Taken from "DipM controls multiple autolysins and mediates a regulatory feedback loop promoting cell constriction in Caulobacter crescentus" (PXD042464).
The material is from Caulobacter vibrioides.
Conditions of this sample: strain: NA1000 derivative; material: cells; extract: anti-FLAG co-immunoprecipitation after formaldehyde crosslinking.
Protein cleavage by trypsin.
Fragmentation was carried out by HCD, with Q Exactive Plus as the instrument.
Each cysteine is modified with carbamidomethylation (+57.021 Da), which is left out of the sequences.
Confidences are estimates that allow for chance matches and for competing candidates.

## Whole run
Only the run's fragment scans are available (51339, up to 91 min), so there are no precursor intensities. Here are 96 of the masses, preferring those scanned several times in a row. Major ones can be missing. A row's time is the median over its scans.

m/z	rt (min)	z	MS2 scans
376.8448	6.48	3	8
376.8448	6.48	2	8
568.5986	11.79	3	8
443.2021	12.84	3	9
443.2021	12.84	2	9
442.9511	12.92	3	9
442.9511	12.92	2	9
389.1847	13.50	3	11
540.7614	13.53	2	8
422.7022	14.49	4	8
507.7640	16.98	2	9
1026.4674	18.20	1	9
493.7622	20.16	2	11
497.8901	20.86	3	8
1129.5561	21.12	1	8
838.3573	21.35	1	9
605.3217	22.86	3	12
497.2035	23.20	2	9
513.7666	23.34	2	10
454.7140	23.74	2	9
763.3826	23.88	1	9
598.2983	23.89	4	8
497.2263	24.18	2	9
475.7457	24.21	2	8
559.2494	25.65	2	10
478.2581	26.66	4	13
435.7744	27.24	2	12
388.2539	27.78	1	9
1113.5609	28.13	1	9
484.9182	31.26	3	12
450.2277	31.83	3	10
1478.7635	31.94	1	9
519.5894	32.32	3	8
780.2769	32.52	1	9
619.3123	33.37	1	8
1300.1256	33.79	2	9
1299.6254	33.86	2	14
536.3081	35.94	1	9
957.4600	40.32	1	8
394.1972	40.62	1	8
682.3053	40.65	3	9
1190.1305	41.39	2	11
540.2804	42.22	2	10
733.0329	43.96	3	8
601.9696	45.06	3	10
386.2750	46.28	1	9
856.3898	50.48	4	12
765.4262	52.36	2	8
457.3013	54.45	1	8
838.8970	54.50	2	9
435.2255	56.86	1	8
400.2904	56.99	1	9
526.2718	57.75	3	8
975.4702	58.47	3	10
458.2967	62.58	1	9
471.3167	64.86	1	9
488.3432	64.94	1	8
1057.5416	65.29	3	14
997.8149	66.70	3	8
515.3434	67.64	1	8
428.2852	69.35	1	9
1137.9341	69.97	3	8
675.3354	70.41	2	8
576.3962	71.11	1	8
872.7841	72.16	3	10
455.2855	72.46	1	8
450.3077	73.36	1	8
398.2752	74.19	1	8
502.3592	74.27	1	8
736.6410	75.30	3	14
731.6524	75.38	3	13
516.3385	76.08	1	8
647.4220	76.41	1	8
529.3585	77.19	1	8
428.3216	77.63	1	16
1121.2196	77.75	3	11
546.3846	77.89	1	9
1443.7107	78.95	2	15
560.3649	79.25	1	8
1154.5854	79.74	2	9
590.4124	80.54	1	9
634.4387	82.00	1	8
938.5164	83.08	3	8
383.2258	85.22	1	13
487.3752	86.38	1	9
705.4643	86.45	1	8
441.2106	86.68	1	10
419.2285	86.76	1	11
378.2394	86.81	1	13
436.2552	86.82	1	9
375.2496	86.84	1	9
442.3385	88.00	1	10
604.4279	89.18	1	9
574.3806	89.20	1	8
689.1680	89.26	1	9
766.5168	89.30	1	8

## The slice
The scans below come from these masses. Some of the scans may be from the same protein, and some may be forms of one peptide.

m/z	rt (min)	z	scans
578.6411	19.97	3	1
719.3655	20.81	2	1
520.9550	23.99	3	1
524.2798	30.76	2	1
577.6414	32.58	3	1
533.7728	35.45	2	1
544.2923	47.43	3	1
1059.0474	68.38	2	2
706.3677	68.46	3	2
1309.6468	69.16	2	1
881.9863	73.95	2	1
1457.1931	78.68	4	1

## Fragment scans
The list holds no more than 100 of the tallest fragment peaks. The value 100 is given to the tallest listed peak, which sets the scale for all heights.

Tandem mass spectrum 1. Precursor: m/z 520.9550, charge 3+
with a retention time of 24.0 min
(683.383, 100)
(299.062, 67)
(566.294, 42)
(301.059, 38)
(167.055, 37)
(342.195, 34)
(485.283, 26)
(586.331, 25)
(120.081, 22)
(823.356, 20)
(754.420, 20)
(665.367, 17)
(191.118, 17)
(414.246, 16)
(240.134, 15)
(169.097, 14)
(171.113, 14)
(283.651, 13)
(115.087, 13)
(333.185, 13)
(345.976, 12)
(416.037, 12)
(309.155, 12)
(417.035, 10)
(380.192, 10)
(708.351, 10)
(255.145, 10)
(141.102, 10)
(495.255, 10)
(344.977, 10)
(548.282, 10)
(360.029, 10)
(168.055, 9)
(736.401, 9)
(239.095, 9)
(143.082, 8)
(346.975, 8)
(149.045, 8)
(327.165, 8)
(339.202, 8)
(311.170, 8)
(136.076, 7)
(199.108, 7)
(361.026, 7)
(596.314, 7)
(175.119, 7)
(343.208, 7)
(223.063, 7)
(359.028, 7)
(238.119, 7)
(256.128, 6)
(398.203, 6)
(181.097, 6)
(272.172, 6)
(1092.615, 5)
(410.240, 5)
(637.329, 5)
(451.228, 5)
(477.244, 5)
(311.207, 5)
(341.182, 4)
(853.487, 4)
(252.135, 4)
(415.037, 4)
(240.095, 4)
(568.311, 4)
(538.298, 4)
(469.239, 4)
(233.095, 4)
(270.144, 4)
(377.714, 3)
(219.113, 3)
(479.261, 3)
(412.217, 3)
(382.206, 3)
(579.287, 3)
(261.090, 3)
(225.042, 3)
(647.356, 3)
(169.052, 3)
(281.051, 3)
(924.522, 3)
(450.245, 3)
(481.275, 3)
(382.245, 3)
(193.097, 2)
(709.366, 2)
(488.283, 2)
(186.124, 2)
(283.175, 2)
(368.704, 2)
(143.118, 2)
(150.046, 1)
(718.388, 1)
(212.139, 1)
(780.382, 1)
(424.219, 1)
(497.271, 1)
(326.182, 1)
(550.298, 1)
Assignments: 175.12 y1 +R, 272.17 y2 +P, 343.21 y3 +A, 414.25 y4 +A, 485.28 y5 +A, 586.33 y6 +T, 683.38 y7 +P, 342.20 y7 2+, 754.42 y8 +A, 377.71 y8 2+, 853.49 y9 +V, 924.52 y10 +A, 1092.62 y12 +PA, 143.08 b2 +AA, 240.13 b3 +P, 311.17 b4 +A, 398.20 b5 +S, 469.24 b6 +A, 566.29 b7 +P, 637.33 b8 +A, 255.15 y2-NH3, 326.18 y3-NH3, 665.37 y7-H2O, 368.70 y8-H2O 2+, 538.30 y12-NH3 2+, 380.19 b5-H2O, 451.23 b6-H2O, 548.28 b7-H2O, 115.09 a2, 212.14 a3, 283.18 a4, 141.10 int AP-CO, 143.12 int AV-CO, 169.10 int AP, 171.11 int AV, 181.10 int PT-H2O, 199.11 int PT, 238.12 int PAS-H2O, 252.14 int APT-H2O, 256.13 int PAS, 270.14 int APT, 327.17 int APAS, 339.20 int PAAV, 341.18 int APTA, 410.24 int PAAVA, 412.22 int PTAAA, 424.22 int PASAP, 495.26 int PASAPA
Proposed peptides:
* AAPASAPAAVAPTAAAPR - 0.99
Protein: Acetyltransferase component of pyruvate dehydrogenase complex (CCNA_01803, A0A0H3C893)

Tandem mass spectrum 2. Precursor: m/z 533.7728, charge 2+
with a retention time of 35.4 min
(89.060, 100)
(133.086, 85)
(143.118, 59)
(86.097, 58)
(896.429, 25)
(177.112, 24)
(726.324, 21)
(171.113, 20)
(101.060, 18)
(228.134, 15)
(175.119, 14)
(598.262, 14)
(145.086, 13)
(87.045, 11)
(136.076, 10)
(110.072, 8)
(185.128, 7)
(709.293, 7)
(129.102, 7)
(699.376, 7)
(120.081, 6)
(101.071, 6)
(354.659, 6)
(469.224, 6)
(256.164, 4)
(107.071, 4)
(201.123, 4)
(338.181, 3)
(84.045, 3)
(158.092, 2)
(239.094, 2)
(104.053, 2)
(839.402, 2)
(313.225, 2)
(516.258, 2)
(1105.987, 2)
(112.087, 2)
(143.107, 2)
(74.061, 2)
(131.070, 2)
Assignments: 175.12 y1 +R, 338.18 y2 +Y, 469.22 y3 +M, 598.26 y4 +E, 726.32 y5 +Q, 839.40 y6 +L, 896.43 y7 +G, 171.11 b2 +GL, 228.13 b3 +G, 158.09 y1-NH3, 709.29 y5-NH3, 354.66 y5-H2O 2+, 143.12 a2, 84.05 imm E-H2O, 86.10 imm L/I, 101.07 imm Q, 104.05 imm M, 112.09 imm R-NH3, 136.08 imm Y
Proposed peptides:
* GLGLQEMYR - 0.99
Protein: Lactoylglutathione lyase (CCNA_01375, A0A0H3C7Y0)

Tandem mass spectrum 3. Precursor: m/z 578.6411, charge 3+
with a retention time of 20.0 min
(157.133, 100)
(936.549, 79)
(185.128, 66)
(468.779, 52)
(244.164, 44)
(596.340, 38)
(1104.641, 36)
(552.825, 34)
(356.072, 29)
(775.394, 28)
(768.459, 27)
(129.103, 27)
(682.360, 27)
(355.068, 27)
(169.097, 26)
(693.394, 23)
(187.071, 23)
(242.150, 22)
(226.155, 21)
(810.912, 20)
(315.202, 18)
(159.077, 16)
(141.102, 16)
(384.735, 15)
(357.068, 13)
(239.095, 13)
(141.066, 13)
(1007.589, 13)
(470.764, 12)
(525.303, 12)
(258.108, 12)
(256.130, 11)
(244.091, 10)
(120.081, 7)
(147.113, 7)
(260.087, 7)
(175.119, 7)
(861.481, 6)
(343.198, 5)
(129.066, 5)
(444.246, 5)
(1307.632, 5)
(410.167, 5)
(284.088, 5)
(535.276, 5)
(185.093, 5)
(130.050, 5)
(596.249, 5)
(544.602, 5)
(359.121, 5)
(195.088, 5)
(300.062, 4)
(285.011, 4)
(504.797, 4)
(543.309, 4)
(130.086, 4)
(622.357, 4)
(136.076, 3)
Assignments: 147.11 y1 +K, 244.16 y2 +P, 315.20 y3 +A, 444.25 y4 +E, 543.31 y5 +V, 768.46 y7 +PK, 384.74 y7 2+, 936.55 y9 +PA, 468.78 y9 2+, 1007.59 y10 +A, 1104.64 y11 +P, 552.83 y11 2+, 596.34 y12 2+ +S, 682.36 y14 2+ +GD, 775.39 y16 2+ +GE, 810.91 y17 2+ +A, 185.13 b2 +LA, 242.15 b3 +G, 129.10 y1-H2O, 130.09 y1-NH3, 226.16 y2-H2O, 525.30 y5-H2O, 157.13 a2, 129.07 int AG, 141.10 int PA-CO, 159.08 int GE-CO, 169.10 int PA, 185.09 int SP, 187.07 int GE, 244.09 int GEG, 256.13 int SPA, 258.11 int AGE, 260.09 int GDS, 359.12 int GEGD, 622.36 int PAPKVE
Proposed peptides:
* LAGEGDSPAPAPKVEAPK - 0.99
Protein: Acetyltransferase component of pyruvate dehydrogenase complex (CCNA_01803, A0A0H3C893)

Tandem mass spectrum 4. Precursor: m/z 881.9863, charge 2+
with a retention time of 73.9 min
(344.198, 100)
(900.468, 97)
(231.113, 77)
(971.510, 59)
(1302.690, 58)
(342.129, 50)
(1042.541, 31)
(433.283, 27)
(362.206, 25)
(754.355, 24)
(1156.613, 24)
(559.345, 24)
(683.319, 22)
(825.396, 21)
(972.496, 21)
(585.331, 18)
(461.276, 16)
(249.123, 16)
Assignments: 559.35 y5, 900.47 y8 +PED, 971.51 y9 +A, 1042.54 y10 +A, 1302.69 y12 +FL, 249.12 b2 +FT, 362.21 b3 +L, 461.28 b4 +V, 231.11 b2-H2O, 344.20 b3-H2O, 433.28 a4, 342.13 int PED
Proposed peptides:
* FTLVFLAAPEDVELAK - 0.90
Protein: Lactoylglutathione lyase (CCNA_01375, A0A0H3C7Y0)

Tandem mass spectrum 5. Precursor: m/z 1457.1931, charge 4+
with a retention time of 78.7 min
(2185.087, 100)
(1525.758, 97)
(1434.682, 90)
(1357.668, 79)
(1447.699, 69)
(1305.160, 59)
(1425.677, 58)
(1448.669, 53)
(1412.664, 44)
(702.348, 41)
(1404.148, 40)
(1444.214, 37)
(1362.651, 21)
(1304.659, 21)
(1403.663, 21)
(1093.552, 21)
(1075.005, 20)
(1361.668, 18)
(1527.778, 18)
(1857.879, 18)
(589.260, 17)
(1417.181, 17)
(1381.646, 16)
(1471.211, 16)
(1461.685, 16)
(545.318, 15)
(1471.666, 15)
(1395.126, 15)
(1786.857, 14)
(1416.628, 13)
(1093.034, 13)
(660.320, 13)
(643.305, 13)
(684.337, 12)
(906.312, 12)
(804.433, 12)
Assignments: none made
Proposed peptides: none found

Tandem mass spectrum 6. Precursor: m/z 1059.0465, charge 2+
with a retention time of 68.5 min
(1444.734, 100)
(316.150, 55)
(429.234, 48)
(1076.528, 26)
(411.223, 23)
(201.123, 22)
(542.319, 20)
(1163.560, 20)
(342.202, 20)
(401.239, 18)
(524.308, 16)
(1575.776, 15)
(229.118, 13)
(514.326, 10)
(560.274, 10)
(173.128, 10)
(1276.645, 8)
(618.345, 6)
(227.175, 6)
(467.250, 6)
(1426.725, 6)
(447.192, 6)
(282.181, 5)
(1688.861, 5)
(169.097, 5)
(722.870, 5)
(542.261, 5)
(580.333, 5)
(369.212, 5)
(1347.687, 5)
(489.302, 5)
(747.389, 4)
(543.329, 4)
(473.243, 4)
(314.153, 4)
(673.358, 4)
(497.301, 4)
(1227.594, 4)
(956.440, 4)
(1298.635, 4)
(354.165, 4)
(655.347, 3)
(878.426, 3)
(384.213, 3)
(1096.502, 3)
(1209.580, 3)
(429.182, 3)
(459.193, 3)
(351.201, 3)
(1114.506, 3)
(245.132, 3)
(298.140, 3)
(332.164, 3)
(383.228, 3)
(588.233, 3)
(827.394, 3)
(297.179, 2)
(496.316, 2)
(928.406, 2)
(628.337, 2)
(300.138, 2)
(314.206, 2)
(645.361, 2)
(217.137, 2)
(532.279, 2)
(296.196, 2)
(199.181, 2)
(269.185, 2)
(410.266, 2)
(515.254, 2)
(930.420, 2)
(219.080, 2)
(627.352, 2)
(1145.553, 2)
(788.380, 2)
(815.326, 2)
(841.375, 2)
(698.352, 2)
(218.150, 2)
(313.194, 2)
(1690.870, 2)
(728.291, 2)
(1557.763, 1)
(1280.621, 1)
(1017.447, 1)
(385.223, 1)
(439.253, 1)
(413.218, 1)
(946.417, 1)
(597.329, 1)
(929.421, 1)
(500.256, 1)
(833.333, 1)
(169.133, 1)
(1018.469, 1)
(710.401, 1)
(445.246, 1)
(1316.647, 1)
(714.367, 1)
Assignments: 218.15 y2 +AK, 489.30 y5 +GTL, 618.35 y6 +E, 747.39 y7 +E, 878.43 y8 +M, 1076.53 y10 +PT, 1163.56 y11 +S, 1276.65 y12 +L, 1347.69 y13 +A, 1444.73 y14 +P, 722.87 y14 2+, 1575.78 y15 +M, 1688.86 y16 +L, 201.12 b2 +SI, 316.15 b3 +D, 429.23 b4 +I, 542.32 b5 +L, 673.36 b6 +M, 314.21 y3-NH3, 1145.55 y11-H2O, 1426.73 y14-H2O, 1557.76 y15-H2O, 298.14 b3-H2O, 411.22 b4-H2O, 524.31 b5-H2O, 655.35 b6-H2O, 173.13 a2, 401.24 a4, 514.33 a5, 645.36 a6, 169.10 int PA, 199.18 int IL-CO, 217.14 int LM-CO, 227.18 int IL, 229.12 int ID, 245.13 int LM, 282.18 int PAL, 300.14 int MPA, 342.20 int IDI, 369.21 int PALS, 459.19 int PTME, 473.24 int DILM, 588.23 int PTMEE
Proposed peptides:
* SIDILMPALSPTMEEGTLAK - 0.99
Protein: Acetyltransferase component of pyruvate dehydrogenase complex (CCNA_01803, A0A0H3C893)

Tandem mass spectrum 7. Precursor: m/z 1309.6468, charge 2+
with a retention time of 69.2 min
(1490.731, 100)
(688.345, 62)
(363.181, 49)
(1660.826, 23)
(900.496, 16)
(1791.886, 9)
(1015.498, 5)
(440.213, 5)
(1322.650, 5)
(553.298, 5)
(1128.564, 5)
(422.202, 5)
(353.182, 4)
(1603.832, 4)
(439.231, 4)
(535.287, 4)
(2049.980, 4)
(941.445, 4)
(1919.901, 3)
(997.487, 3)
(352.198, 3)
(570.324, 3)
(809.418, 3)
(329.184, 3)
Assignments: 363.18 y3 +GMR, 688.35 y6 +PLD, 900.50 y8 +LV, 1322.65 y12, 1490.73 y14 +PA, 1603.83 y15 +I, 1660.83 y16 +G, 1791.89 y17 +M, 1919.90 y18 +Q, 570.32 b5, 1015.50 b9, 1128.56 b10 +I, 352.20 b3-H2O, 353.18 b3-NH3, 439.23 b4-H2O, 440.21 b4-NH3, 553.30 b5-NH3, 809.42 b7-H2O, 941.45 b8-NH3, 997.49 b9-H2O, 329.18 int IQS
Proposed peptides:
* QIQSLEQMGIPAGSYDLVPLDGMR - 0.90
Protein: Acetyltransferase component of pyruvate dehydrogenase complex (CCNA_01803, A0A0H3C893)

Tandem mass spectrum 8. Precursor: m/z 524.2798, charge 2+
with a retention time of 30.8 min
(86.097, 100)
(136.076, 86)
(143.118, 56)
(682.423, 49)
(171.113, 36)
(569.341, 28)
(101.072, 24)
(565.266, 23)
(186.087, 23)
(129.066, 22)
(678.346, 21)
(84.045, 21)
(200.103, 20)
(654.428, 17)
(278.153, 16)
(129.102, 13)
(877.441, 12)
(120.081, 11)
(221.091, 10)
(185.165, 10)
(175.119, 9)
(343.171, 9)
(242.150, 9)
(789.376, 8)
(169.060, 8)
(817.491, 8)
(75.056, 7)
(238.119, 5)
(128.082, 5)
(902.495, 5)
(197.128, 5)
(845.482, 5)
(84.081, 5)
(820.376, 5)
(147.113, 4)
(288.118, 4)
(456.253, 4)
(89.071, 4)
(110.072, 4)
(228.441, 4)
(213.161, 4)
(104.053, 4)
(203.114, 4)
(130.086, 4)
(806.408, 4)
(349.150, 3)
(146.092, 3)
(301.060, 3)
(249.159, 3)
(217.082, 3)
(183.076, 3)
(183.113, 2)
Assignments: 147.11 y1 +K, 278.15 y2 +M, 565.27 y5 +SAE, 678.35 y6 +I, 806.41 y7 +Q, 877.44 y8 +A, 171.11 b2 +GL, 242.15 b3 +A, 129.10 y1-H2O, 130.09 y1-NH3, 789.38 y7-NH3, 143.12 a2, 288.12 int SAE, 84.05 imm E-H2O, 84.08 imm K-NH3, 86.10 imm L/I, 101.07 imm Q, 104.05 imm M
Proposed peptides:
* GLAQISAEMK - 0.99
Protein: Acetyltransferase component of pyruvate dehydrogenase complex (CCNA_01803, A0A0H3C893)

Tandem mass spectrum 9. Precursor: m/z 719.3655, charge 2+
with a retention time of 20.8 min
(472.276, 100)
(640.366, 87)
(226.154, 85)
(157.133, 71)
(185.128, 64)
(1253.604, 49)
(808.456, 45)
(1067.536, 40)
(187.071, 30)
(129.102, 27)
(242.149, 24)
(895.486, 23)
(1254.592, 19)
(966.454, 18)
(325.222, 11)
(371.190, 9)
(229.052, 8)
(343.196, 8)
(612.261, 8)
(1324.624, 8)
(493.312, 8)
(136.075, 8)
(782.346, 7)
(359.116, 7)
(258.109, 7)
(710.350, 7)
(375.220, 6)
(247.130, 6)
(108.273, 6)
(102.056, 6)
Against scan 3, the neutral mass is about 296.19 Da lighter. Recurring here: scan 3's b2 and b3. Moved by the same mass: that scan's y5 to 247.13 (y2 here), y7 to 472.28 (y4 here), y9 to 640.37 (y6 here), y11 to 808.46 (y8 here).
Assignments: 247.13 y2 +VE, 375.22 y3 +K, 472.28 y4 +P, 640.37 y6 +PA, 808.46 y8 +PA, 895.49 y9 +S, 1067.54 y11 +GD, 1253.60 y13 +GE, 1324.62 y14 +A, 185.13 b2 +LA, 242.15 b3 +G, 371.19 b4 +E, 966.45 b11, 612.26 b7-H2O, 157.13 a2, 343.20 a4, 710.35 precursor-H2O 2+, 187.07 int GE, 226.15 int PK, 258.11 int AGE, 325.22 int PKV, 493.31 int PAPKV, 102.06 imm E
Proposed peptides:
* LAGEGDSPAPAPKVE - 0.99
Protein: Acetyltransferase component of pyruvate dehydrogenase complex (CCNA_01803, A0A0H3C893)

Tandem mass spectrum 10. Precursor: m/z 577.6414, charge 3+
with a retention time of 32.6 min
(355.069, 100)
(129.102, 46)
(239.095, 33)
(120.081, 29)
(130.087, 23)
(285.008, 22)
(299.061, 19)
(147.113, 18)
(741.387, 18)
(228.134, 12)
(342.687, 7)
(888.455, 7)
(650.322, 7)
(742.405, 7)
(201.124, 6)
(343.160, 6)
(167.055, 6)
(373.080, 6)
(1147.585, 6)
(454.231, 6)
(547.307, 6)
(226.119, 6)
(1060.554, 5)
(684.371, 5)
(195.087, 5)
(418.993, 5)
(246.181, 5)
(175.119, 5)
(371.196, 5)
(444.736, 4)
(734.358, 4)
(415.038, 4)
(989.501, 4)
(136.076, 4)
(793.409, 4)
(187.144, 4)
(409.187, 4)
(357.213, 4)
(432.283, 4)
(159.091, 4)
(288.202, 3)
Assignments: 147.11 y1 +K, 246.18 y2 +V, 432.28 y4 +VS, 547.31 y5 +D, 684.37 y6 +H, 342.69 y6 2+, 741.39 y7 +G, 371.20 y7 2+, 888.46 y8 +F, 444.74 y8 2+, 989.50 y9 +T, 1060.55 y10 +A, 1147.59 y11 +S, 357.21 b3 +KDL, 742.41 b7, 650.32 b12 2+, 129.10 y1-H2O, 130.09 y1-NH3, 793.41 y15-NH3 2+, 226.12 b2-H2O, 454.23 b4-NH3, 734.36 b14-H2O 2+, 343.16 int DLN, 120.08 imm F
Proposed peptides:
* KDLNLSATFGHDVSVK - 0.99
Protein: Uncharacterized protein (CCNA_03325, A0A0H3CBB1)

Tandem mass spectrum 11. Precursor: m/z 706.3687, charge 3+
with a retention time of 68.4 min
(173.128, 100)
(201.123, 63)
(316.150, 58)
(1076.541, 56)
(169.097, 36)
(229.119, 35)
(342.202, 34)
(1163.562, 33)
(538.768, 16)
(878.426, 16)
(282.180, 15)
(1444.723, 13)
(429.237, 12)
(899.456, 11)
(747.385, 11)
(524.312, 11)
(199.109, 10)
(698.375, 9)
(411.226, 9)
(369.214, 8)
Same neutral mass as scan 6, at another charge and at about the same time. Shared peaks include scan 6's b2, b3, b4, y7, y8, y10, y11 and y14.
Assignments: 747.39 y7, 878.43 y8 +M, 1076.54 y10 +PT, 538.77 y10 2+, 1163.56 y11 +S, 1444.72 y14 +PAL, 201.12 b2 +SI, 316.15 b3 +D, 429.24 b4 +I, 411.23 b4-H2O, 524.31 b5-H2O, 173.13 a2, 169.10 int PA, 199.11 int PT, 229.12 int ID, 282.18 int PAL, 342.20 int IDI, 369.21 int PALS
Proposed peptides:
* SIDILMPALSPTMEEGTLAK - 0.90
Protein: Acetyltransferase component of pyruvate dehydrogenase complex (CCNA_01803, A0A0H3C893)

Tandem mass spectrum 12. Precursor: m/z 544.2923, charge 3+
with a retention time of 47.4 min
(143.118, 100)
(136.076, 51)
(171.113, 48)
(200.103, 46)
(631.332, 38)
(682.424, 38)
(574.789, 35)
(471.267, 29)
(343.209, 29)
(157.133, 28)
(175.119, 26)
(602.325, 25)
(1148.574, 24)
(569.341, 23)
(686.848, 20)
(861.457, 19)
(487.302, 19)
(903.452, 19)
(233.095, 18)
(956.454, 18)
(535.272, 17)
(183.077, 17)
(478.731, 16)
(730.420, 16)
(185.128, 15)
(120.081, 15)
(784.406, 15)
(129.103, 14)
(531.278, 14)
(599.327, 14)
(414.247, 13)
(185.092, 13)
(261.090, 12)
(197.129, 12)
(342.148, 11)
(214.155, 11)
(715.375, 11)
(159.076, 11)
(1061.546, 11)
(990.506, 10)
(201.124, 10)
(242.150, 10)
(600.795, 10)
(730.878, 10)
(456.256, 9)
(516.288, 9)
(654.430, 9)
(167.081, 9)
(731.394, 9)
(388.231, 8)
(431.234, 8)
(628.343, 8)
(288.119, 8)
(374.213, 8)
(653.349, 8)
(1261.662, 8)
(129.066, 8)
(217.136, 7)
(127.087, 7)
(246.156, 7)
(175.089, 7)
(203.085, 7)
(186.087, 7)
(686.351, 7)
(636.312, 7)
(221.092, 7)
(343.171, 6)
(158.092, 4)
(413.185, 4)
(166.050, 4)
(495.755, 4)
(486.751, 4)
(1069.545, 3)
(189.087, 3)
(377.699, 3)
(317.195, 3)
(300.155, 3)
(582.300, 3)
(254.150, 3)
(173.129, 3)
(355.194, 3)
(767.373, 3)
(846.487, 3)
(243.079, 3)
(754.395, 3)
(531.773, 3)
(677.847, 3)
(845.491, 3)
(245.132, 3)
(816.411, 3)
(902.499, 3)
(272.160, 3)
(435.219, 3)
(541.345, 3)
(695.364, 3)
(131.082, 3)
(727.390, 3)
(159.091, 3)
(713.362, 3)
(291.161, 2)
Against scan 8, the neutral mass is about 583.31 Da heavier. Shared peaks include scan 8's b2 and b3. Shifted by that mass: scan 8's y1 to 730.42 (y6 here), y2 to 861.46 (y7 here), y5 to 1148.57 (y10 here), y6 to 1261.66 (y11 here).
Assignments: 175.12 y1 +R, 374.21 y3 +AQ, 487.30 y4 +L, 602.33 y5 +D, 730.42 y6 +K, 861.46 y7 +M, 431.23 y7 2+, 990.51 y8 +E, 495.76 y8 2+, 1061.55 y9 +A, 531.28 y9 2+, 1148.57 y10 +S, 574.79 y10 2+, 1261.66 y11 +I, 631.33 y11 2+, 695.36 y12 2+ +Q, 730.88 y13 2+ +A, 171.11 b2 +GL, 242.15 b3 +A, 158.09 y1-NH3, 486.75 y8-H2O 2+, 686.35 y12-H2O 2+, 686.85 y12-NH3 2+, 143.12 a2, 214.16 a3, 254.15 int ISA-H2O, 272.16 int ISA, 288.12 int SAE, 300.16 int DLA
Proposed peptides:
* GLAQISAEMKDLAQR - 0.99
Protein: Acetyltransferase component of pyruvate dehydrogenase complex (CCNA_01803, A0A0H3C893)
Probably co-isolated: EMVAMLSDTHQAAAR [z=3] - 246.16 y2, 261.09 b2, 317.20 y3, 388.23 y4, 516.29 y5, 653.35 y6, 754.40 y7, 956.45 y9

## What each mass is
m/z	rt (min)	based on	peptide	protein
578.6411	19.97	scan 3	LAGEGDSPAPAPKVEAPK	Acetyltransferase component of pyruvate dehydrogenase complex (A0A0H3C893)
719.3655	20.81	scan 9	LAGEGDSPAPAPKVE	Acetyltransferase component of pyruvate dehydrogenase complex (A0A0H3C893)
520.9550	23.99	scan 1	AAPASAPAAVAPTAAAPR	Acetyltransferase component of pyruvate dehydrogenase complex (A0A0H3C893)
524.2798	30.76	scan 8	GLAQISAEMK	Acetyltransferase component of pyruvate dehydrogenase complex (A0A0H3C893)
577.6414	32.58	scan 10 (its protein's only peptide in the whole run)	KDLNLSATFGHDVSVK	Uncharacterized protein (A0A0H3CBB1) (rests on one peptide)
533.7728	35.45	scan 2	GLGLQEMYR	Lactoylglutathione lyase (A0A0H3C7Y0)
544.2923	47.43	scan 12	GLAQISAEMKDLAQR	Acetyltransferase component of pyruvate dehydrogenase complex (A0A0H3C893)
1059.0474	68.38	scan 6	SIDILMPALSPTMEEGTLAK	Acetyltransferase component of pyruvate dehydrogenase complex (A0A0H3C893)
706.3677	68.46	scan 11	SIDILMPALSPTMEEGTLAK	Acetyltransferase component of pyruvate dehydrogenase complex (A0A0H3C893)
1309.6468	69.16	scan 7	QIQSLEQMGIPAGSYDLVPLDGMR	Acetyltransferase component of pyruvate dehydrogenase complex (A0A0H3C893)
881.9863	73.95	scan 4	FTLVFLAAPEDVELAK	Lactoylglutathione lyase (A0A0H3C7Y0)
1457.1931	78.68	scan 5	unknown	-

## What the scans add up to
- Scans 1, 3, 6, 7, 8, 9, 11 and 12: 7 peptides of Acetyltransferase component of pyruvate dehydrogenase complex (CCNA_01803, A0A0H3C893). These scans cover residues 2-21, 77-94, 170-211 and 316-330 of its 428 residues.
- Scans 2 and 4: 2 peptides of Lactoylglutathione lyase (CCNA_01375, A0A0H3C7Y0). These scans cover residues 23-31 and 39-54 of its 145 residues.